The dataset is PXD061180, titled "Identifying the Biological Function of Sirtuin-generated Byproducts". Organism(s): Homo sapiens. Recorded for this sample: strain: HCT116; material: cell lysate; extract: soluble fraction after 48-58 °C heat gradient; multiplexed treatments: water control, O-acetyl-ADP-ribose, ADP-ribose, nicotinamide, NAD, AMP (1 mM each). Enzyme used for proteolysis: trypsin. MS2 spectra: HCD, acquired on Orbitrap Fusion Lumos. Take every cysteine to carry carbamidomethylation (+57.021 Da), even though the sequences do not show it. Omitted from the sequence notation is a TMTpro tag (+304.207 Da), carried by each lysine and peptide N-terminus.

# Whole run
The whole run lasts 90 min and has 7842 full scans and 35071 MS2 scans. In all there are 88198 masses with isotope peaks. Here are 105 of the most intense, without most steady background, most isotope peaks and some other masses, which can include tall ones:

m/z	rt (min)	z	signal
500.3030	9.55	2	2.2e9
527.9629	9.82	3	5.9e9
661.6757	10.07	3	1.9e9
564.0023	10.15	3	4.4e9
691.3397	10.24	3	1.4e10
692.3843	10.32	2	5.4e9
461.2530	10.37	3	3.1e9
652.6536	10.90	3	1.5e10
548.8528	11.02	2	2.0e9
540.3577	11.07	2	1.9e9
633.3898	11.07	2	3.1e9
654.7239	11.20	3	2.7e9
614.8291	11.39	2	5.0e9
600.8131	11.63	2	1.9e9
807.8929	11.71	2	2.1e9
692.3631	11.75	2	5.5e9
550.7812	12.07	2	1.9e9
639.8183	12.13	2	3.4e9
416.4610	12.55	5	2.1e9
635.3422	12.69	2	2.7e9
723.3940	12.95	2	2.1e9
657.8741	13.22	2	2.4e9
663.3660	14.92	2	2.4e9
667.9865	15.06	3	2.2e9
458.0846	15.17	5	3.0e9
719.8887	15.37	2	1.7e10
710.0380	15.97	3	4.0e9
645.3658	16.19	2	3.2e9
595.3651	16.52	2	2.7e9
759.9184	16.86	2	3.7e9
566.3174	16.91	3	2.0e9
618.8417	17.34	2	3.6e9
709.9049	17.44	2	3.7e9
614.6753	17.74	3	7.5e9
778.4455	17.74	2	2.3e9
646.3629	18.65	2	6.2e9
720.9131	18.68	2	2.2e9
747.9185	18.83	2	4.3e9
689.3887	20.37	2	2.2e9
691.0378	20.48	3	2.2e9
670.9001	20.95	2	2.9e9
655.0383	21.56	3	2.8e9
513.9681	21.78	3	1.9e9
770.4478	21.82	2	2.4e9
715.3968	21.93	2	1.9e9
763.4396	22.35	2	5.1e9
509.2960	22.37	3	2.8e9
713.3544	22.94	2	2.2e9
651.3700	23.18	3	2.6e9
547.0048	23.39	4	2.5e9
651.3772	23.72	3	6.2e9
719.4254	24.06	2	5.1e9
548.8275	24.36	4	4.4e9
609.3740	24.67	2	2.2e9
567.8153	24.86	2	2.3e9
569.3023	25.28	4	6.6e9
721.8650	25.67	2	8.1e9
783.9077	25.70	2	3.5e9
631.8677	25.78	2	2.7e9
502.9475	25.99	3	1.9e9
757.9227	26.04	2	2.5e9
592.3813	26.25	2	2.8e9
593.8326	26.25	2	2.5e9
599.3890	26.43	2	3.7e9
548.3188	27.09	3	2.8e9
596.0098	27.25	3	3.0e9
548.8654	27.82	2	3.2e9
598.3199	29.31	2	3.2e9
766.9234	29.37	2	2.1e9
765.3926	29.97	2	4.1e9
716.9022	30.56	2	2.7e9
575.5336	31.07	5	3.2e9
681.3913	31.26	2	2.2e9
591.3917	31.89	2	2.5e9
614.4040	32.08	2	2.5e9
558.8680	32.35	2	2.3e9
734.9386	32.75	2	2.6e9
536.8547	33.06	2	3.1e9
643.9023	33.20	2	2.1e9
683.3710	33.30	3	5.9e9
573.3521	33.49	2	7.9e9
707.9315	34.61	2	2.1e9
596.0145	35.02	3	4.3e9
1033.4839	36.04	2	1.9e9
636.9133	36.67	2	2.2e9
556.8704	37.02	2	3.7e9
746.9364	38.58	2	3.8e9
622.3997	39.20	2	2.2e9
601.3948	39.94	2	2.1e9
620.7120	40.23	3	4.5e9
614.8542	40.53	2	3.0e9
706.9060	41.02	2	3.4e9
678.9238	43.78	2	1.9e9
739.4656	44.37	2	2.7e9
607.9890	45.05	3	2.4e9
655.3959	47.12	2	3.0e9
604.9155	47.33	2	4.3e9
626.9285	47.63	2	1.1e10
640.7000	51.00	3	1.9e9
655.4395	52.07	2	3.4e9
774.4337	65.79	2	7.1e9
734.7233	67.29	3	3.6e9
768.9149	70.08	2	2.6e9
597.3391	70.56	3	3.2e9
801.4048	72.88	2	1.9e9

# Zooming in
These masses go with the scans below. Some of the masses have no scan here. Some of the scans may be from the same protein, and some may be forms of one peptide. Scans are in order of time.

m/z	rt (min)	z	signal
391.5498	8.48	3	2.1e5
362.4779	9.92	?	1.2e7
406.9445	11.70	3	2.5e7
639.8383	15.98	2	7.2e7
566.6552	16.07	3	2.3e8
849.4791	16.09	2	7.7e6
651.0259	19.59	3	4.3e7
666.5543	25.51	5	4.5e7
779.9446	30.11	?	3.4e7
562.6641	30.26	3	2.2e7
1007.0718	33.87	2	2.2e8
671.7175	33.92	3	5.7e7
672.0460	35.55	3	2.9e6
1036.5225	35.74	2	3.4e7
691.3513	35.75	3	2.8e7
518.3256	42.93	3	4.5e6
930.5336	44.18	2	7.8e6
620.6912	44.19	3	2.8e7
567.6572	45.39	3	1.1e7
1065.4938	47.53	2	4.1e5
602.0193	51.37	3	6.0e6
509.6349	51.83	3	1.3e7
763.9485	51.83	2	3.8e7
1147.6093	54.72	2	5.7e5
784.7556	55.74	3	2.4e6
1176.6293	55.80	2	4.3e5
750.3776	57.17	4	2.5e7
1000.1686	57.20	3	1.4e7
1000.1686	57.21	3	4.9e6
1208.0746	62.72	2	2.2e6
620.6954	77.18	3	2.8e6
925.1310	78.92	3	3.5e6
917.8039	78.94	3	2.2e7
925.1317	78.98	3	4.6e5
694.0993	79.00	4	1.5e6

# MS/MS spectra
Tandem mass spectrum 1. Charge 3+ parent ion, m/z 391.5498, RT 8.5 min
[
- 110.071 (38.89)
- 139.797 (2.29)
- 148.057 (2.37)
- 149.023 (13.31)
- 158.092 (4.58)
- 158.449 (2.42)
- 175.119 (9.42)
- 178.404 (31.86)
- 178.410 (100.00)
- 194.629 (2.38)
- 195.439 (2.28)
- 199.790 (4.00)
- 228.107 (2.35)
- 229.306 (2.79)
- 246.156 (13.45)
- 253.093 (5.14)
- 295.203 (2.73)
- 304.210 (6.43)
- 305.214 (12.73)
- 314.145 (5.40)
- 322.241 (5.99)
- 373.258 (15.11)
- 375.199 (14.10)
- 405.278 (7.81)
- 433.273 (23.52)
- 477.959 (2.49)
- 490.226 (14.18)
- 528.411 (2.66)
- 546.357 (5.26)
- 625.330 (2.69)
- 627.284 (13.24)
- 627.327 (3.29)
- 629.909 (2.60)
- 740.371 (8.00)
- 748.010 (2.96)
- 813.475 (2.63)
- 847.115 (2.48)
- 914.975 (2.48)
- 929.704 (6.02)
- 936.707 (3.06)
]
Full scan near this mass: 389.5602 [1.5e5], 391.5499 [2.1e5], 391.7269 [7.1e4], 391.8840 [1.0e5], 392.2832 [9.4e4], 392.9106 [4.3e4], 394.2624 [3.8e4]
Annotated peaks:
175.119 y1 +R
246.156 y2 +A
375.199 y3 +E
490.226 y4 +D
627.284 y5 +H
314.145 y5++
740.371 y6 +L
433.273 b1 +Q
546.357 b2 +L
158.092 y1-NH3
405.278 a1
110.071 Imm-H
305.214 tag ion
Best hit: QLHDEAR (99%)
Protein: Vinculin (VCL, P18206)

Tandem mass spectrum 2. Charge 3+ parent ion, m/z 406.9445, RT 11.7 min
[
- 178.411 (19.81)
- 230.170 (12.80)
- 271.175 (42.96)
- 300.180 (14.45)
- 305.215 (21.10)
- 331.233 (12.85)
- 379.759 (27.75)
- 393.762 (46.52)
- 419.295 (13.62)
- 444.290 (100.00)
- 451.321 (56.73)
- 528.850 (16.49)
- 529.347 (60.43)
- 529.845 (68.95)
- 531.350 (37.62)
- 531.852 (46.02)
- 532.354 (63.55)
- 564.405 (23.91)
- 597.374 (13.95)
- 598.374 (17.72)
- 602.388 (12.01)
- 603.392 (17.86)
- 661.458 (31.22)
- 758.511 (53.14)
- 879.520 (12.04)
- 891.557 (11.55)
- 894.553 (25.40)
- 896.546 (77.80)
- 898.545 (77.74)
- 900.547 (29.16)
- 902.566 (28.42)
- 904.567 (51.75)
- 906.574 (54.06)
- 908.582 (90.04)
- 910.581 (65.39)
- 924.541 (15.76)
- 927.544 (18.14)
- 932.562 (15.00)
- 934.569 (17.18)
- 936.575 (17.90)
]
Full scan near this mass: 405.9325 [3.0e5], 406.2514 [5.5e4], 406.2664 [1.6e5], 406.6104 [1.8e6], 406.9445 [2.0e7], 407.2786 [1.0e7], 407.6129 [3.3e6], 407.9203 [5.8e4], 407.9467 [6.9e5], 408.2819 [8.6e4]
Annotated peaks: no assignments
Best hit: unassigned

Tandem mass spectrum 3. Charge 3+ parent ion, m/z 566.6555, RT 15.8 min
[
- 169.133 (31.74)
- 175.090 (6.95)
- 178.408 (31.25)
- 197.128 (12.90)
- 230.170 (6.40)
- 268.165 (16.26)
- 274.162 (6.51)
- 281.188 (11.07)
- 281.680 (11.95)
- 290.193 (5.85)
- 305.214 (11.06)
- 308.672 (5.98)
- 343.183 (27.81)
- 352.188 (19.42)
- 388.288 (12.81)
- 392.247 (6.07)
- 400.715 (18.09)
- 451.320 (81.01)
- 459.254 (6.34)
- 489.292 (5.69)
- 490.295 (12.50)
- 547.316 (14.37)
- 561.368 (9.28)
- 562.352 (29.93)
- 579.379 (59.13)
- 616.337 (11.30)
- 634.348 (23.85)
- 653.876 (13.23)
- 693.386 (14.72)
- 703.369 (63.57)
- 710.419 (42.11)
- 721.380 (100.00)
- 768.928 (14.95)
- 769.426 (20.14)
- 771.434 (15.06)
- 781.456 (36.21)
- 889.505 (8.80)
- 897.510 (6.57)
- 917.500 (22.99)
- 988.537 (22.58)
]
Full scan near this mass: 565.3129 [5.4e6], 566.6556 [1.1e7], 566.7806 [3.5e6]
Annotated peaks:
451.320 y1 +K
579.379 y2 +Q
290.193 y2++
710.419 y3 +M
781.456 y4 +A
489.292 y6++ +PV
490.295 b2 +GQ
547.316 b3 +G
634.348 b4 +S
721.380 b5 +S
917.500 b7 +PV
988.537 b8 +A
561.368 y2-H2O
562.352 y2-NH3
281.680 y2-NH3++
693.386 y3-NH3
616.337 b4-H2O
703.369 b5-H2O
889.505 a7
169.133 int(PV-CO)
197.128 int(PV)
268.165 int(PVA)
305.214 tag ion
Best hit: GQGSSPVAMQK (99%)
Protein: Vinculin (VCL, P18206)

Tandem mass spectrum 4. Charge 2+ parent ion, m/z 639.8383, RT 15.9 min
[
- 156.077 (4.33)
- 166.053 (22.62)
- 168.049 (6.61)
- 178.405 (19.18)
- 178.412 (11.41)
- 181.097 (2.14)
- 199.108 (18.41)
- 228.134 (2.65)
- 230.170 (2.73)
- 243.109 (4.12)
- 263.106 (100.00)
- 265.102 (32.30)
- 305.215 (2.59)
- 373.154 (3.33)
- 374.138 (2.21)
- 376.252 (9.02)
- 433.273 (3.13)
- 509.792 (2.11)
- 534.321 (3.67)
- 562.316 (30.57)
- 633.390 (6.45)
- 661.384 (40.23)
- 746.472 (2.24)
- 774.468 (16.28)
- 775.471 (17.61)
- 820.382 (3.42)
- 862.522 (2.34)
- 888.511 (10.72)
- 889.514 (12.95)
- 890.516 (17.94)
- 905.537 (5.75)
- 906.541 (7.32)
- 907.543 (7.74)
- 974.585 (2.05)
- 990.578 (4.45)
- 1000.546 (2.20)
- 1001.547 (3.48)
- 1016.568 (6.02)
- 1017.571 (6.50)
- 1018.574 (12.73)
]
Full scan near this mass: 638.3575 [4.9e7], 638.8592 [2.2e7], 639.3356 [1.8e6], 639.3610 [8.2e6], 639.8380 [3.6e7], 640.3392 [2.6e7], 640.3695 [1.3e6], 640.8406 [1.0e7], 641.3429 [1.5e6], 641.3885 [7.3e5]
Annotated peaks:
166.053 y1 +M[+15.9949]
263.106 y2 +P
376.252 b1 +A
433.273 b2 +G
562.316 b3 +E
661.384 b4 +V
774.468 b5 +I
888.511 b6 +N
1016.568 b7 +Q
199.108 y2-CH4SO
373.154 y3-H2O
374.138 y3-NH3
534.321 a3
633.390 a4
746.472 a5
228.134 int(IN)
243.109 int(NQ)
305.215 tag ion
1017.571 b7 M+1
Best hit: AGEVINQPM[+15.9949] (99%)
Protein: Vinculin (VCL, P18206)

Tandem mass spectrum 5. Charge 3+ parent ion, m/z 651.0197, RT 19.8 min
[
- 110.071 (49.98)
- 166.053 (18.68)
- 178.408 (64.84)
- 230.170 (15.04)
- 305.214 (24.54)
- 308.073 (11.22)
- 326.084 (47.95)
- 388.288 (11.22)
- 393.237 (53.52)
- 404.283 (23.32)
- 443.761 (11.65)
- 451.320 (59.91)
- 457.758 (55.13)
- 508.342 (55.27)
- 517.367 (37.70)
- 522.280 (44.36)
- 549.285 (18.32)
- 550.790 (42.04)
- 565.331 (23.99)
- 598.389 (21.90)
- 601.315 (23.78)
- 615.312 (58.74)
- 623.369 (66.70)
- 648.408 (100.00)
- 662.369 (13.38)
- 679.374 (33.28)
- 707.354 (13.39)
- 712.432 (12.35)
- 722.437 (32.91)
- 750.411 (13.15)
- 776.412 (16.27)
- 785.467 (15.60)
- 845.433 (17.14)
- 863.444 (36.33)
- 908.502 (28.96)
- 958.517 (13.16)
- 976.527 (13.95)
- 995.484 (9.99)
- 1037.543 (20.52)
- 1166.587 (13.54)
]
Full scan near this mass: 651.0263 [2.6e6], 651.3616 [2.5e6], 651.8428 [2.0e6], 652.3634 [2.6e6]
Annotated peaks:
451.320 y1 +K
508.342 y2 +G
623.369 y3 +D
722.437 y4 +V
908.502 y6 +GE
1037.543 y7 +E
1166.587 y8 +E
404.283 b1 +V
517.367 b2 +I
648.408 b3 +M
785.467 b4 +H
393.237 b4++
457.758 b5++ +E
522.280 b6++ +E
550.790 b7++ +G
615.312 b8++ +E
110.071 Imm-H
305.214 tag ion
Best hit: VIMHEEGEVDGK (99%)
Protein: Vinculin (VCL, P18206)

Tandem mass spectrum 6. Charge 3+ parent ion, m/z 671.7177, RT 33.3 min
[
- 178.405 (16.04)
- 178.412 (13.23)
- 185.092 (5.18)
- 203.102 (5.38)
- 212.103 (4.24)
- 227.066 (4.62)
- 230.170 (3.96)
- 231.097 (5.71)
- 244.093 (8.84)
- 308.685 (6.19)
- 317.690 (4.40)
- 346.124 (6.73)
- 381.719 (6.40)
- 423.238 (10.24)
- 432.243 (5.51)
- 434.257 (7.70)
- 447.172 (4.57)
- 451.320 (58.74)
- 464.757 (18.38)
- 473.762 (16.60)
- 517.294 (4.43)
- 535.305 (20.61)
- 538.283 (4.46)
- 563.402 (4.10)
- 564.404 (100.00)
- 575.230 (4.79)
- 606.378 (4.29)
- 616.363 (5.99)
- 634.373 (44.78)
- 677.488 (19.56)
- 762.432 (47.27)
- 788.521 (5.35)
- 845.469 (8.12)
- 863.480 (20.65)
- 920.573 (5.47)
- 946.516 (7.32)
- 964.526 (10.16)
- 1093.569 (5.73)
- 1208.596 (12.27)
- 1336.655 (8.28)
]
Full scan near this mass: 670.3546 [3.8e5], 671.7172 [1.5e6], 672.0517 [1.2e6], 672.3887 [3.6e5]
Annotated peaks:
451.320 y1 +K
564.404 y2 +L
677.488 y3 +I
920.573 y5 +DQ
434.257 b1 +E
535.305 b2 +T
634.373 b3 +V
762.432 b4 +Q
863.480 b5 +T
964.526 b6 +T
1093.569 b7 +E
1208.596 b8 +D
1336.655 b9 +Q
788.521 y4-NH3
517.294 b2-H2O
616.363 b3-H2O
845.469 b5-H2O
946.516 b6-H2O
606.378 a3
185.092 int(TT-H2O)
203.102 int(TT)
231.097 int(TE)
244.093 int(DQ)
346.124 int(TED)
447.172 int(TTED)
Best hit: ETVQTTEDQILK (99%)
Protein: Vinculin (VCL, P18206)

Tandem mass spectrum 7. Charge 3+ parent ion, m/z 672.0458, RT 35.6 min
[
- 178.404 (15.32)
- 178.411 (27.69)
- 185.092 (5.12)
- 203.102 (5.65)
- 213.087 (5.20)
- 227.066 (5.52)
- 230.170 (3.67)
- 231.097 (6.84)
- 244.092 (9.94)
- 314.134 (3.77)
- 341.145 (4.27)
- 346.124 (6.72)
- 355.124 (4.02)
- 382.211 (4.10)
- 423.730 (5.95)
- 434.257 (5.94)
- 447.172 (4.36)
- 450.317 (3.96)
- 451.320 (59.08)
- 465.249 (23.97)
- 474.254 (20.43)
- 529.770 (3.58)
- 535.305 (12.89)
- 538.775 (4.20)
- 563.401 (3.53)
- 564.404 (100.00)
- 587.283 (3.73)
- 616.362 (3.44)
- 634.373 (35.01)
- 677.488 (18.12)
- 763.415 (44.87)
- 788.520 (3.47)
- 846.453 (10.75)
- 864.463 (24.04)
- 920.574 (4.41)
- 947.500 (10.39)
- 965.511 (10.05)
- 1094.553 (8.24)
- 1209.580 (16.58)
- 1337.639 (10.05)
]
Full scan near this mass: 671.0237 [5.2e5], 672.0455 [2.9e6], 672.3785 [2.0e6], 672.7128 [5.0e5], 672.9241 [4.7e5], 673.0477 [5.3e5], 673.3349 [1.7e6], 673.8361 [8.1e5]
Against scan 6, the neutral mass is about 0.98 Da heavier. The peaks in common include that scan's b1, b2, b3, y1, y2, y3 and y5. Moved by the same mass: that scan's b4 to 763.415, b5 to 864.463, b6 to 965.511, b7 to 1094.553, b8 to 1209.580.
Annotated peaks:
451.320 y1 +K
564.404 y2 +L
677.488 y3 +I
920.574 y5 +DQ
434.257 b1 +E
535.305 b2 +T
634.373 b3 +V
763.415 b4 +Q[+0.9840]
864.463 b5 +T
965.511 b6 +T
1094.553 b7 +E
1209.580 b8 +D
1337.639 b9 +Q
788.520 y4-NH3
616.362 b3-H2O
846.453 b5-H2O
947.500 b6-H2O
185.092 int(TT-H2O)
203.102 int(TT)
213.087 int(Q[+0.9840]T-H2O)
231.097 int(Q[+0.9840]T)
244.092 int(DQ)
346.124 int(TED)
447.172 int(TTED)
Best hit: ETVQ[+0.9840]TTEDQILK (99%)
Protein: Vinculin (VCL, P18206)

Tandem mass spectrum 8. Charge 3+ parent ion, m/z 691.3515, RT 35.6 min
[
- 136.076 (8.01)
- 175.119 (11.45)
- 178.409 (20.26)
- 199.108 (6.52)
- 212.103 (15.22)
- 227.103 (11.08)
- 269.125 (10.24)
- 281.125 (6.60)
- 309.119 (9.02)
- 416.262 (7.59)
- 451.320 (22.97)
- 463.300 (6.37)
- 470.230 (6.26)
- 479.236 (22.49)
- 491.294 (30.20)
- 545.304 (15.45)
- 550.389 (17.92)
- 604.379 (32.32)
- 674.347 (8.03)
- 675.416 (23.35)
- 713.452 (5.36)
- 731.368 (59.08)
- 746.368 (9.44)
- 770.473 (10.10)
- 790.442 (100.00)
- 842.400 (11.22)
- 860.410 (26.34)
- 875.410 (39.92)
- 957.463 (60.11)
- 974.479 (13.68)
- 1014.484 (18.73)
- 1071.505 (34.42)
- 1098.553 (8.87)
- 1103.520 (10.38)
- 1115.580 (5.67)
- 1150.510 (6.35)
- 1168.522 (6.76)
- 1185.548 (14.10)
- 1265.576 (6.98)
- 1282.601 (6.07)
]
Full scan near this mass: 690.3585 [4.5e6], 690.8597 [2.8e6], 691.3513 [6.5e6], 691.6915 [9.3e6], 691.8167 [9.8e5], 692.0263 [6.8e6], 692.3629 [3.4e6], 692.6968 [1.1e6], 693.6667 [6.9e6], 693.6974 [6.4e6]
Annotated peaks:
175.119 y1 +R
416.262 y3 +QI
545.304 y4 +E
674.347 y5 +E
731.368 y6 +G
860.410 y7 +E
957.463 y8 +P
479.236 y8++
1014.484 y9 +G
1071.505 y10 +G
1185.548 y11 +N
1282.601 y12 +P
491.294 b1 +W
604.379 b2 +L
675.416 b3 +A
790.442 b4 +D
1115.580 b8
842.400 y7-H2O
470.230 y8-H2O++
1168.522 y11-NH3
1265.576 y12-NH3
1098.553 b8-NH3
463.300 a1
199.108 int(PE-CO)
212.103 int(PN)
227.103 int(PE)
269.125 int(PNG)
Best hit: WLADPNGGPEGEEQIR (99%)
Protein: Vinculin (VCL, P18206)

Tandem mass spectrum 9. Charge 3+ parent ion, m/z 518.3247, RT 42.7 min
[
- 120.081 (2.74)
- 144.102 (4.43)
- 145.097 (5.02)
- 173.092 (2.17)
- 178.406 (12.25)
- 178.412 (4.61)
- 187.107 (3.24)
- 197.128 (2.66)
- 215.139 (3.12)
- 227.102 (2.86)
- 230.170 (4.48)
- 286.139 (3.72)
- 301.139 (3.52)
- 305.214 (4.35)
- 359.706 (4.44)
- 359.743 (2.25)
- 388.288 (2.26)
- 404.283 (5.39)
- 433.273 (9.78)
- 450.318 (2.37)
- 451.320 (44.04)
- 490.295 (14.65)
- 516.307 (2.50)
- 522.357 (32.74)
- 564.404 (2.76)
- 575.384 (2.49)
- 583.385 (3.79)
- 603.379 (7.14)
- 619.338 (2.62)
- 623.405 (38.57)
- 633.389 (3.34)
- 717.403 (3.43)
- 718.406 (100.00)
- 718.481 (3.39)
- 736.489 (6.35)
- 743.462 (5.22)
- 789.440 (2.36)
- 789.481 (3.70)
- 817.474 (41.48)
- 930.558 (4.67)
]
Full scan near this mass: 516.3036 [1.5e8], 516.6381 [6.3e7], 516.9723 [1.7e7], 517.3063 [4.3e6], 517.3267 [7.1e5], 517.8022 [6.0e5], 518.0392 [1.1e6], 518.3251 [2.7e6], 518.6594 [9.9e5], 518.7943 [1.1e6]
Annotated peaks:
451.320 y1 +K
522.357 y2 +A
623.405 y3 +T
736.489 y4 +L
433.273 b1 +Q
490.295 b2 +G
603.379 b3 +L
718.406 b4 +D
817.474 b5 +V
930.558 b6 +L
718.481 y4-H2O
359.743 y4-H2O++
575.384 a3
789.481 a5
145.097 int(TA-CO)
173.092 int(TA)
197.128 int(LT-H2O)
215.139 int(LT)
286.139 int(GLD)
305.214 tag ion
Best hit: QGLDVLTAK (99%)
Protein: Vinculin (VCL, P18206)

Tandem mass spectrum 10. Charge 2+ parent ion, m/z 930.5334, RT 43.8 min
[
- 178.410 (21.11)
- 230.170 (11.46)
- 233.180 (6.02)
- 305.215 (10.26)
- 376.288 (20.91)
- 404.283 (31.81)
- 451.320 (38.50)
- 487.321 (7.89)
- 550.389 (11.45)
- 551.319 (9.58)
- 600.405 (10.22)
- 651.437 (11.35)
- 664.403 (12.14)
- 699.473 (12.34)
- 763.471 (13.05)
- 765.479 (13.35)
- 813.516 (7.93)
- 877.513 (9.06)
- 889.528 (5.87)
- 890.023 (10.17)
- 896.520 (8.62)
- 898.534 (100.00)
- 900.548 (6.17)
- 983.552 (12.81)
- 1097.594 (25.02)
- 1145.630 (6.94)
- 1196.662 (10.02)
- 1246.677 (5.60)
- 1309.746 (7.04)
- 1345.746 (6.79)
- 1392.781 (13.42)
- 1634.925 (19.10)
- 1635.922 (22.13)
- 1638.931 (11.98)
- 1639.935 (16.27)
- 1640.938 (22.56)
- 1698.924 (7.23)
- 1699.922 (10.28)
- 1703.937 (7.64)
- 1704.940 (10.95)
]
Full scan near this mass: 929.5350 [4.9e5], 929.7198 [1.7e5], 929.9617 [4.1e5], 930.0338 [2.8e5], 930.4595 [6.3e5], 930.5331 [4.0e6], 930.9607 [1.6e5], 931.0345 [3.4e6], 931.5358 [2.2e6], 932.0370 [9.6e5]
Annotated peaks:
451.320 y1 +K
550.389 y2 +V
651.437 y3 +T
765.479 y4 +N
896.520 y5 +M
983.552 y6 +S
1097.594 y7 +N
1196.662 y8 +V
1309.746 y9 +L
404.283 b1 +V
551.319 b2 +M[+15.9949]
664.403 b3 +L
763.471 b4 +V
877.513 b5 +N
1392.781 y10-CH4SO
487.321 b2-CH4SO
600.405 b3-CH4SO
699.473 b4-CH4SO
813.516 b5-CH4SO
900.548 b6-CH4SO
1145.630 b8-CH4SO
1246.677 b9-CH4SO
1345.746 b10-CH4SO
376.288 a1
898.534 precursor-CH4SO++
305.215 tag ion
Best hit: VM[+15.9949]LVNSMNTVK (99%)
Protein: Vinculin (VCL, P18206)

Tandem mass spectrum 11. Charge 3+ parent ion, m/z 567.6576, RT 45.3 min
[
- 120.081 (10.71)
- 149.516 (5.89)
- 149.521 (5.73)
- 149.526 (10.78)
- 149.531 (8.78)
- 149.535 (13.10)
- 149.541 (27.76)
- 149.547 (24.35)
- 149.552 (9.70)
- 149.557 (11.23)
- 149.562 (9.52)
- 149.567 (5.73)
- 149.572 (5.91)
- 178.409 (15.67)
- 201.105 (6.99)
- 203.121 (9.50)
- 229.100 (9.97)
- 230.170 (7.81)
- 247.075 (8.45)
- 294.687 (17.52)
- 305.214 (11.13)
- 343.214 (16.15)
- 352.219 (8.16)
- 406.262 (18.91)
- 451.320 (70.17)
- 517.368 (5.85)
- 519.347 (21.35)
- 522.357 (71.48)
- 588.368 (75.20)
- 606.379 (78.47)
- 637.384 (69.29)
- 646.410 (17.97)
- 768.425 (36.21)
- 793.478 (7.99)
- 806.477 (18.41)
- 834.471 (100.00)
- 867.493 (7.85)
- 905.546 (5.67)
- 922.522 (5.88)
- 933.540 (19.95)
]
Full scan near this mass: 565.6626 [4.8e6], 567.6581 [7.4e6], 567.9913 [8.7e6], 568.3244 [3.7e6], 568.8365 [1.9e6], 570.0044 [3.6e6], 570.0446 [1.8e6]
Annotated peaks:
451.320 y1 +K
522.357 y2 +A
637.384 y3 +D
768.425 y4 +M
867.493 y5 +V
406.262 b1 +T
519.347 b2 +I
606.379 b3 +S
834.471 b5 +PM
933.540 b6 +V
588.368 b3-H2O
806.477 a5
905.546 a6
201.105 int(PM-CO)
229.100 int(PM)
247.075 int(MD)
305.214 tag ion
Best hit: TISPMVMDAK (99%)
Protein: Vinculin (VCL, P18206)

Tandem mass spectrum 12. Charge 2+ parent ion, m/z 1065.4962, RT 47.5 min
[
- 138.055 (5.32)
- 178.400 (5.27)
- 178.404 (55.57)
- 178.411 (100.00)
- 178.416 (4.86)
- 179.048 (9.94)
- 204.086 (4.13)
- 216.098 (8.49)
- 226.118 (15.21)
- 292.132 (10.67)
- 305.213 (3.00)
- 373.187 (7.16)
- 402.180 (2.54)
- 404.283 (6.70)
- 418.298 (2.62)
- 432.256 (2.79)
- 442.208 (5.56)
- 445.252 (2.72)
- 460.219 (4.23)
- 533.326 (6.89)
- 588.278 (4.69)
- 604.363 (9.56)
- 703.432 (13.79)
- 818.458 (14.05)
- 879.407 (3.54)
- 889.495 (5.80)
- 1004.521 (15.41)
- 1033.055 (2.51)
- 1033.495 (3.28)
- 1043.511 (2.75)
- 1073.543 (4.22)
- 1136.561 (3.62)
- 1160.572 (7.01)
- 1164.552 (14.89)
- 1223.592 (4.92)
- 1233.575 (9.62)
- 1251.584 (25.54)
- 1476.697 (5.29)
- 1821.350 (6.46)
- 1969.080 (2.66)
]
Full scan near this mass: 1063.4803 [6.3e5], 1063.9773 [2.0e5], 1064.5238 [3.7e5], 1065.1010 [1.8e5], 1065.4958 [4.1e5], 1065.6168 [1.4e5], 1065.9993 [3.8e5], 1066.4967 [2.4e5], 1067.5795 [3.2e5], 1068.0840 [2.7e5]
Annotated peaks:
179.048 y1 +C
292.132 y2 +I
879.407 y7
404.283 b1 +V
533.326 b2 +E
604.363 b3 +A
703.432 b4 +V
818.458 b5 +D
889.495 b6 +A
1004.521 b7 +D
1164.552 b8 +C
1251.584 b9 +S
1476.697 b11 +PQ
402.180 y3-H2O
1233.575 b9-H2O
1136.561 a8
1223.592 a9
373.187 int(PQF)
460.219 int(SPQF)
588.278 int(PQFSQ)
305.213 tag ion
Best hit: VEAVDADCSPQFSQIC (99%)
Protein: Calsyntenin-1 (CLSTN1, O94985)

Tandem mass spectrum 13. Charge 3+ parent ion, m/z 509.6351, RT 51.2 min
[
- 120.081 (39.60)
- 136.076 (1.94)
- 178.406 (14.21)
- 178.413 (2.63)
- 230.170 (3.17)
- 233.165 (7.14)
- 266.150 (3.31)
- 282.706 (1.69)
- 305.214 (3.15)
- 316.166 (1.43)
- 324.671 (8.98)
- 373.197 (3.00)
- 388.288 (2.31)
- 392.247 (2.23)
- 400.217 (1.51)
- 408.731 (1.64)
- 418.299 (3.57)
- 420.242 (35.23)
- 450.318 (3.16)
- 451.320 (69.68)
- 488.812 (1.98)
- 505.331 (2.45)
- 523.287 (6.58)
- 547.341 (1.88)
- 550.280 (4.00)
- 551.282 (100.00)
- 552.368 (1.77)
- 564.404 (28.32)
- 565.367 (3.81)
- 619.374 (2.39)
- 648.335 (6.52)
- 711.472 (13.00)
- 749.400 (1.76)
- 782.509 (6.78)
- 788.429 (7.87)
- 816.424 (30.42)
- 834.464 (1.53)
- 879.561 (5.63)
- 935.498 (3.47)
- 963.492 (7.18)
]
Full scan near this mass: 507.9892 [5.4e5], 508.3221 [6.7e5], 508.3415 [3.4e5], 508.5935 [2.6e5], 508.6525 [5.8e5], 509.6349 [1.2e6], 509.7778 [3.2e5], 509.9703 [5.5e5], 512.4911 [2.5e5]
Annotated peaks:
451.320 y1 +K
564.404 y2 +I
282.706 y2++
711.472 y3 +F
782.509 y4 +A
879.561 y5 +P
488.812 y6++ +P
420.242 b1 +D
551.282 b2 +M
648.335 b3 +P
816.424 b5 +PA
963.492 b6 +F
392.247 a1
523.287 a2
788.429 a5
935.498 a6
266.150 int(PPA)
316.166 int(PAF)
120.081 Imm-F
305.214 tag ion
Best hit: DMPPAFIK (99%)
Protein: Vinculin (VCL, P18206)

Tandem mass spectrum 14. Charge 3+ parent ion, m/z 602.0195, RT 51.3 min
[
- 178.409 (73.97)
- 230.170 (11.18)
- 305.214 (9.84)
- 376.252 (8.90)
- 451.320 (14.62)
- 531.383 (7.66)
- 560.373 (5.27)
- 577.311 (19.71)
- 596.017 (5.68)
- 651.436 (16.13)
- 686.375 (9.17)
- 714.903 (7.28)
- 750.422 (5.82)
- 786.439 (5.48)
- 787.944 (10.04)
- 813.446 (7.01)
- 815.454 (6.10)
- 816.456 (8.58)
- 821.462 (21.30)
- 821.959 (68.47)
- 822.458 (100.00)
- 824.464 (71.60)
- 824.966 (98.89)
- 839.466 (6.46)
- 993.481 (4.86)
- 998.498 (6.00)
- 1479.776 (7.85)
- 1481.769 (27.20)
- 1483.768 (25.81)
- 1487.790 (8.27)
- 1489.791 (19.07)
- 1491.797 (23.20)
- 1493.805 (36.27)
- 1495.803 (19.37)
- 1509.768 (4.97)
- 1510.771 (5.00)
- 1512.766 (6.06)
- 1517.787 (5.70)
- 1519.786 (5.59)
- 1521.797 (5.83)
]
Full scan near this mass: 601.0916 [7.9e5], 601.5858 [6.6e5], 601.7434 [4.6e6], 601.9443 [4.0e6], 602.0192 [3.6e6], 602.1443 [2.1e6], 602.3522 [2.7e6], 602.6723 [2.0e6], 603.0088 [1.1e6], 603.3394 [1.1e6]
Annotated peaks:
451.320 y1 +K
651.436 y3 +SL
714.903 y10++
376.252 b1 +A
560.373 b3 +LA
596.017 precursor-H2O+++
305.214 tag ion
Best hit: ALASQLQDSLK, carrying a sodium ion in place of a proton (+21.982 Da) at an undetermined site (30%)
Protein: Vinculin (VCL, P18206), if the peptide is right

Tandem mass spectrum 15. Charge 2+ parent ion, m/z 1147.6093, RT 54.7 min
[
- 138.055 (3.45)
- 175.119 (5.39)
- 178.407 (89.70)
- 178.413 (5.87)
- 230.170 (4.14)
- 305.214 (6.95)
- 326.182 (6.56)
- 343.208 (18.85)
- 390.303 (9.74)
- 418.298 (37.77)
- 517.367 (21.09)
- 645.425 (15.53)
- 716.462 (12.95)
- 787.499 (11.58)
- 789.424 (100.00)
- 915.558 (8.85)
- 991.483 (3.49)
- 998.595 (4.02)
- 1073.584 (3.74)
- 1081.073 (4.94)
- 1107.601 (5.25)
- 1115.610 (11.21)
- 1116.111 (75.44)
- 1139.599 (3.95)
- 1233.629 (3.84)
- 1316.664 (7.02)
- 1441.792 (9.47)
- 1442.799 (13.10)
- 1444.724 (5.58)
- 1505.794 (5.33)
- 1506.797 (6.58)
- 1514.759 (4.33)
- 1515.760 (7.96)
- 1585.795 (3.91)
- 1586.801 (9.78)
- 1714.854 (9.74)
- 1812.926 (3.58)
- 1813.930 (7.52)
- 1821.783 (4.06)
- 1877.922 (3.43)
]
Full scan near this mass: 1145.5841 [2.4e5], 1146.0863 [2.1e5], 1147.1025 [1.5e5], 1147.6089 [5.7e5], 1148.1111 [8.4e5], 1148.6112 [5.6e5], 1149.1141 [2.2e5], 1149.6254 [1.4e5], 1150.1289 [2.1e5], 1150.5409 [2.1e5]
Annotated peaks:
175.119 y1 +R
343.208 y3 +PA
789.424 y7
991.483 y9 +SD
418.298 b1 +L
517.367 b2 +V
645.425 b3 +Q
716.462 b4 +A
787.499 b5 +A
915.558 b6 +Q
1505.794 b11
326.182 y3-NH3
1514.759 y14-CH4SO
1585.795 y15-CH4SO
1812.926 y17-CH4SO
998.595 b7-CH4SO
1441.792 b11-CH4SO
390.303 a1
1115.610 precursor-CH4SO++
305.214 tag ion
1442.799 b11-CH4SO M+1
1506.797 b11 M+1
1813.930 y17-CH4SO M+1
Best hit: LVQAAQM[+15.9949]LQSDPYSVPAR (99%)
Protein: Vinculin (VCL, P18206)

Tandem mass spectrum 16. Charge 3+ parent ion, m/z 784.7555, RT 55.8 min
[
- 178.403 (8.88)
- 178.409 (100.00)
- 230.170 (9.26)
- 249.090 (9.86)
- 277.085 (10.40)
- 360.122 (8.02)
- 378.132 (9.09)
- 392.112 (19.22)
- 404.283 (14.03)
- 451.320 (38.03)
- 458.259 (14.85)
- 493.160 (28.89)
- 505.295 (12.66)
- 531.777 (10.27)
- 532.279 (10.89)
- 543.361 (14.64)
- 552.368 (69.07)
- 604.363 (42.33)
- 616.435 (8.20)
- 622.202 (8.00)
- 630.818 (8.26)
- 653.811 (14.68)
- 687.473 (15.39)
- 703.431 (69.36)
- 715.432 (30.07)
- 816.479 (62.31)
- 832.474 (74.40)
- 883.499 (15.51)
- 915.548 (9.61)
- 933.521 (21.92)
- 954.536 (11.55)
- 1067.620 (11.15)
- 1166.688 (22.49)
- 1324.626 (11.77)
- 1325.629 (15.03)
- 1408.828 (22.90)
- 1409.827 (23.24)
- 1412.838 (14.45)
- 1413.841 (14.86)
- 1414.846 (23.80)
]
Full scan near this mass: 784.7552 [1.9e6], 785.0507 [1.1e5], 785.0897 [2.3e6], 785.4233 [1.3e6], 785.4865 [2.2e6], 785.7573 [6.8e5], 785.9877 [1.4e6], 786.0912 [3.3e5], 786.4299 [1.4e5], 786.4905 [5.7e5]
Annotated peaks:
451.320 y1 +K
552.368 y2 +T
715.432 y3 +Y
816.479 y4 +T
915.548 y5 +V
505.295 b2 +AE
604.363 b3 +V
703.431 b4 +V
832.474 b5 +E
933.521 b6 +T
1324.626 b9 +M[+15.9949]ED
249.090 int(TM[+15.9949])
277.085 int(M[+15.9949]E)
360.122 int(ETM[+15.9949]-H2O)
378.132 int(ETM[+15.9949])
392.112 int(M[+15.9949]ED)
493.160 int(TM[+15.9949]ED)
1325.629 b9 M+1
Best hit: AEVVETM[+15.9949]EDLVTYTK (99%)
Protein: Vinculin (VCL, P18206)

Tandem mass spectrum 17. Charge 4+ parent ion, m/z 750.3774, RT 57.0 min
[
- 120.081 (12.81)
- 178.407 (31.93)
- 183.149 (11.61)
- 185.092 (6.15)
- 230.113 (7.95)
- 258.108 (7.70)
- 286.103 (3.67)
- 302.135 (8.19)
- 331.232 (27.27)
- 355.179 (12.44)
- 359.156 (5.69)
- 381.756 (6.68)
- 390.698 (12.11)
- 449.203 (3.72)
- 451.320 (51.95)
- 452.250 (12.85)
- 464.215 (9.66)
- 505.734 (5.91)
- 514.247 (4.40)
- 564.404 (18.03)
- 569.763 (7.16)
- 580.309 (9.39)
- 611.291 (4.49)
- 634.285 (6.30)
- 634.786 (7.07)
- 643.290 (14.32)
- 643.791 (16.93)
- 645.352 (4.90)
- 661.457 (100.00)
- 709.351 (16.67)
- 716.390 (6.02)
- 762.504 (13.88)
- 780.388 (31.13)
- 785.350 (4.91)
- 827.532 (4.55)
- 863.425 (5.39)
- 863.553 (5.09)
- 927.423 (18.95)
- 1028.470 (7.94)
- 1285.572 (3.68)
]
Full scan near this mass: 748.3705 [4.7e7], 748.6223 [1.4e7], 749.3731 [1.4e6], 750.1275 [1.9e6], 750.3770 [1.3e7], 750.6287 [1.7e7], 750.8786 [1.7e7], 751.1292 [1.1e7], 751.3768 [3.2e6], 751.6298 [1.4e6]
Annotated peaks:
451.320 y1 +K
564.404 y2 +I
661.457 y3 +P
331.232 y3++
762.504 y4 +T
381.756 y4++
863.553 y5 +T
452.250 b1 +M[+15.9949]
580.309 b2 +Q
709.351 b3 +E
780.388 b4 +A
927.423 b5 +M[+15.9949]
1028.470 b6 +T
1285.572 b8 +QE
645.352 b3-CH4SO
716.390 b4-CH4SO
863.425 b5-CH4SO
230.113 int(TQ)
258.108 int(QE)
302.135 int(VSD)
359.156 int(TQE)
449.203 int(SDVF)
120.081 Imm-F
Best hit: M[+15.9949]QEAM[+15.9949]TQEVSDVFSDTTTPIK (99%)
Protein: Vinculin (VCL, P18206)

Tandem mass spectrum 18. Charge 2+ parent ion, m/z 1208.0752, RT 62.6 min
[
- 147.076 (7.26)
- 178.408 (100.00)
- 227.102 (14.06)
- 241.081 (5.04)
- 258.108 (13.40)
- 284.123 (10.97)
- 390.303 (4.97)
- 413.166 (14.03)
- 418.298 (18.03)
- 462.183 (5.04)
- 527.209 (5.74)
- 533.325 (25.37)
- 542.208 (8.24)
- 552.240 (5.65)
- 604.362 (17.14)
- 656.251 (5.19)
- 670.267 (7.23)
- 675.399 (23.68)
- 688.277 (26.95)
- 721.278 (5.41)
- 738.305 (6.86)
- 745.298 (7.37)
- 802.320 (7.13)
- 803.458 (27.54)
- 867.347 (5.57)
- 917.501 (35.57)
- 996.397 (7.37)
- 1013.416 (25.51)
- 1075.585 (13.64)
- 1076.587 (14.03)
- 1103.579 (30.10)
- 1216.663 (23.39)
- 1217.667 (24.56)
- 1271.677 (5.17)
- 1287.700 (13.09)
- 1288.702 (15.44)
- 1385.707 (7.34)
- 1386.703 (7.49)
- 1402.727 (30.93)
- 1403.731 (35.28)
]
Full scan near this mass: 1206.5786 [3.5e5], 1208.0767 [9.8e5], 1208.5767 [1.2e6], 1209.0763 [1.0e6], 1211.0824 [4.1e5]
Annotated peaks:
147.076 y1 +Q
462.183 y4 +GEE
688.277 y6 +PE
745.298 y7 +G
802.320 y8 +G
1013.416 y10 +PN
418.298 b1 +I
533.325 b2 +D
604.362 b3 +A
675.399 b4 +A
803.458 b5 +Q
917.501 b6 +N
1103.579 b7 +W
1216.663 b8 +L
1287.700 b9 +A
1402.727 b10 +D
258.108 y2-H2O
670.267 y6-H2O
996.397 y10-NH3
1385.707 b10-NH3
390.303 a1
1075.585 a7
227.102 int(PE)
284.123 int(ADP)
413.166 int(PEGE)
542.208 int(PEGEE)
552.240 int(PNGGPE)
1076.587 a7 M+1
1217.667 b8 M+1
1288.702 b9 M+1
1386.703 b10-NH3 M+1
1403.731 b10 M+1
Best hit: IDAAQNWLADPNGGPEGEEQ (99%)
Protein: Vinculin (VCL, P18206)

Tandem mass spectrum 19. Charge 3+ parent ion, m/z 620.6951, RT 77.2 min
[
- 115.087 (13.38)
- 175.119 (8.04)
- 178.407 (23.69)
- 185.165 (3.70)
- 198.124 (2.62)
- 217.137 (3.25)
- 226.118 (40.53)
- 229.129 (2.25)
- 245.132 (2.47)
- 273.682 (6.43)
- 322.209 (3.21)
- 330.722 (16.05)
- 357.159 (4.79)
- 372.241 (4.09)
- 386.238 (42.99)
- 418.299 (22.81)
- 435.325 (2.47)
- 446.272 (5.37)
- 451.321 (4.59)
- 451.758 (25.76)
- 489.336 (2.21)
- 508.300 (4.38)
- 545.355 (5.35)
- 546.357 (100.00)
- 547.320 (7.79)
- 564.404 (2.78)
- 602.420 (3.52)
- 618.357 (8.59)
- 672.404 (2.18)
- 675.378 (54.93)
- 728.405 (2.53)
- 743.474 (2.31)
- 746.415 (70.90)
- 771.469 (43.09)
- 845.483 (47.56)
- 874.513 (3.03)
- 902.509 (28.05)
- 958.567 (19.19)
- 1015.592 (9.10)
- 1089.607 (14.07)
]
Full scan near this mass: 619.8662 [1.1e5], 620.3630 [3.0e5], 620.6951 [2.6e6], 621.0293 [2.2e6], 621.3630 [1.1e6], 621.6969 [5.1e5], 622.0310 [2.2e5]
Annotated peaks:
175.119 y1 +R
446.272 y4 +SIA
547.320 y5 +T
618.357 y6 +A
675.378 y7 +G
746.415 y8 +A
845.483 y9 +V
958.567 y10 +L
1089.607 y11 +M
418.299 b1 +I
546.357 b2 +Q
771.469 b4 +PQ
902.509 b5 +M
1015.592 b6 +L
229.129 y2-NH3
728.405 y8-H2O
743.474 a4
874.513 a5
198.124 int(QP-CO)
217.137 int(ML-CO)
226.118 int(QP)
245.132 int(ML)
357.159 int(PQM)
Best hit: IQPQMLVAGATSIAR (99%)
Protein: Vinculin (VCL, P18206)

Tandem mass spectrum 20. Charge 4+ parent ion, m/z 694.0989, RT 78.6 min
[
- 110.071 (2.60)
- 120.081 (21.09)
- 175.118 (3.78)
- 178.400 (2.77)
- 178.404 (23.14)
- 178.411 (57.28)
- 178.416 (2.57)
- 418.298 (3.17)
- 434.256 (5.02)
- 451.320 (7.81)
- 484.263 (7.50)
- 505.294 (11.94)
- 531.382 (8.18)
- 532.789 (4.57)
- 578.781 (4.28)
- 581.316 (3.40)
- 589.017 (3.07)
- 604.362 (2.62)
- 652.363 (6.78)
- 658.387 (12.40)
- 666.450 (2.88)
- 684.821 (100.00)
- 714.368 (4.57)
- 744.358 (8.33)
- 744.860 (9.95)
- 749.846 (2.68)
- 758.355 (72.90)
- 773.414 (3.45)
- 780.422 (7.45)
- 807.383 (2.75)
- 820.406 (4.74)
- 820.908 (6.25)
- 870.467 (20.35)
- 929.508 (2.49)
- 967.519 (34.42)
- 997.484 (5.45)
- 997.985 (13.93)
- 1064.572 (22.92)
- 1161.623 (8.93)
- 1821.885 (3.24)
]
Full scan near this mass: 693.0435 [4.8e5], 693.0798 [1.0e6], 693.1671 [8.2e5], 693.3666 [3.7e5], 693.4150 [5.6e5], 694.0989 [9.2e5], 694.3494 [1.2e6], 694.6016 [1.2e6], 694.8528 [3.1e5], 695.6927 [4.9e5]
Annotated peaks:
175.118 y1 +R
658.387 y5
773.414 y6 +D
870.467 y7 +P
967.519 y8 +P
484.263 y8++
1064.572 y9 +P
532.789 y9++
1161.623 y10 +P
581.316 y10++
820.406 y14++
997.484 y17++ +PQE
434.256 b1 +E
505.294 b2 +A
652.363 b3 +F
780.422 b4 +Q
120.081 Imm-F
820.908 y14++ M+1
Best hit: EAFQPQEPDFPPPPPDLEQLR with a sodium ion in place of a proton (+21.982 Da); the site is not settled (90%)
Protein: Vinculin (VCL, P18206)

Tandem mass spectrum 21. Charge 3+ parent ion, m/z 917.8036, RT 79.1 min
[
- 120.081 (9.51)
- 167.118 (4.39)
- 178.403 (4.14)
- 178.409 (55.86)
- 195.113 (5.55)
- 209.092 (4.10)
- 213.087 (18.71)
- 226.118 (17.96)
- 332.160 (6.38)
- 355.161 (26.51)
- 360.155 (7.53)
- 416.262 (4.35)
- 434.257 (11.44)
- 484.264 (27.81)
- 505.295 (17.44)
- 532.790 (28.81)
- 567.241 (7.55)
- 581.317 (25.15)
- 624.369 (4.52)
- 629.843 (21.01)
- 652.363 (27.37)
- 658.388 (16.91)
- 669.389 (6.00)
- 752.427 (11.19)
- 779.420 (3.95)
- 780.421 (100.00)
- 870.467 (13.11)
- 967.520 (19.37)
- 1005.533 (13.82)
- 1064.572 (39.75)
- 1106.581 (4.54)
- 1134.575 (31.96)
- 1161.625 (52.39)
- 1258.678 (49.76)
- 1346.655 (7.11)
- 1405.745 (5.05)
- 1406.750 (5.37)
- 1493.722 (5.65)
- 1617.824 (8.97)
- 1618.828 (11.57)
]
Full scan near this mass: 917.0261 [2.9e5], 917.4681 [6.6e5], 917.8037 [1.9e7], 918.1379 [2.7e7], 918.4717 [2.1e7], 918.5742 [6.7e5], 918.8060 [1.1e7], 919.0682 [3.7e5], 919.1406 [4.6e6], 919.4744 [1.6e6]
Against scan 20, this peptide measures about 21.98 Da lighter. The peaks in common include scan 20's y5, y7, y8, y8++, y9, y9++, y10 and y10++.
Annotated peaks:
416.262 y3 +QLR
658.388 y5 +LE
870.467 y7 +PD
967.520 y8 +P
484.264 y8++
1064.572 y9 +P
532.790 y9++
1161.625 y10 +P
581.317 y10++
1258.678 y11 +P
629.843 y11++
1405.745 y12 +F
1617.824 y14 +PD
434.257 b1 +E
505.295 b2 +A
652.363 b3 +F
780.421 b4 +Q
1005.533 b6 +PQ
1134.575 b7 +E
1346.655 b9 +PD
1493.722 b10 +F
624.369 a3
752.427 a4
1106.581 a7
167.118 int(PP-CO)
195.113 int(PP)
213.087 int(PD)
226.118 int(QP)
355.161 int(PQE)
360.155 int(PDF)
567.241 int(PQEPD)
120.081 Imm-F
1406.750 y12 M+1
1618.828 y14 M+1
Best hit: EAFQPQEPDFPPPPPDLEQLR (99%)
Protein: Vinculin (VCL, P18206)

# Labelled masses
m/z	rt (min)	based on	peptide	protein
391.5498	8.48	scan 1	QLHDEAR	VCL
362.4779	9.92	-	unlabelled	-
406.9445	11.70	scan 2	unlabelled	-
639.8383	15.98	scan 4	AGEVINQPM[+15.9949]	VCL
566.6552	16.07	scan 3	GQGSSPVAMQK	VCL
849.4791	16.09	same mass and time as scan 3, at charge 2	GQGSSPVAMQK	VCL
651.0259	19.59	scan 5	VIMHEEGEVDGK	VCL
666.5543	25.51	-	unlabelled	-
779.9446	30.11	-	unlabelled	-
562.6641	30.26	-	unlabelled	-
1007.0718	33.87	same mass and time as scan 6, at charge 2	ETVQTTEDQILK	VCL
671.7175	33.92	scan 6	ETVQTTEDQILK	VCL
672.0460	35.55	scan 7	ETVQ[+0.9840]TTEDQILK	VCL
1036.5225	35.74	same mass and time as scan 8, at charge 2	WLADPNGGPEGEEQIR	VCL
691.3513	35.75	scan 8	WLADPNGGPEGEEQIR	VCL
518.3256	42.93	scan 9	QGLDVLTAK	VCL
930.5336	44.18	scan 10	VM[+15.9949]LVNSMNTVK	VCL
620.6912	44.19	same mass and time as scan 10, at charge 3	VM[+15.9949]LVNSMNTVK	VCL
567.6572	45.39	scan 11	TISPMVMDAK	VCL
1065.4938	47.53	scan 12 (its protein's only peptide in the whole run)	VEAVDADCSPQFSQIC	CLSTN1 (rests on one peptide)
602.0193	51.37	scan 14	ALASQLQDSLK, carrying a sodium ion in place of a proton (+21.982 Da) at an undetermined site (only a guess)	VCL, if the peptide is right
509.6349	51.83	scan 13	DMPPAFIK	VCL
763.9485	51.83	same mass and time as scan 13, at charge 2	DMPPAFIK	VCL
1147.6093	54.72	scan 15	LVQAAQM[+15.9949]LQSDPYSVPAR	VCL
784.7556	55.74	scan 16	AEVVETM[+15.9949]EDLVTYTK	VCL
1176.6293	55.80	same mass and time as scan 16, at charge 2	AEVVETM[+15.9949]EDLVTYTK	VCL
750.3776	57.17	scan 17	M[+15.9949]QEAM[+15.9949]TQEVSDVFSDTTTPIK	VCL
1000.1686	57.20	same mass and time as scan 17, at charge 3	M[+15.9949]QEAM[+15.9949]TQEVSDVFSDTTTPIK	VCL
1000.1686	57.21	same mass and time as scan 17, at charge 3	M[+15.9949]QEAM[+15.9949]TQEVSDVFSDTTTPIK	VCL
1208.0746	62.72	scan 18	IDAAQNWLADPNGGPEGEEQ	VCL
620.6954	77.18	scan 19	IQPQMLVAGATSIAR	VCL
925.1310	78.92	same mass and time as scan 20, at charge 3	EAFQPQEPDFPPPPPDLEQLR with a sodium ion in place of a proton (+21.982 Da); the site is not settled	VCL
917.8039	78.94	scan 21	EAFQPQEPDFPPPPPDLEQLR	VCL
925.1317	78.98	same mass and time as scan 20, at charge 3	EAFQPQEPDFPPPPPDLEQLR, carrying a sodium ion in place of a proton (+21.982 Da) at an undetermined site	VCL
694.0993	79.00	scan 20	EAFQPQEPDFPPPPPDLEQLR with a sodium ion in place of a proton (+21.982 Da) (unlocalised)	VCL

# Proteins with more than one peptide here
- Scans 1, 3, 4, 5, 6, 7, 8, 9, 10, 11, 13, 15, 16, 17, 18, 19, 20 and 21: 16 peptides of Vinculin (VCL, P18206). These scans cover residues 24-35, 60-71, 73-80, 88-105, 148-162, 189-199, 342-352, 358-366, 388-409, 587-607, 744-758, 793-802, 833-853, 890-898 and 904-910 of its 1134 residues. Scan 14 may belong here too.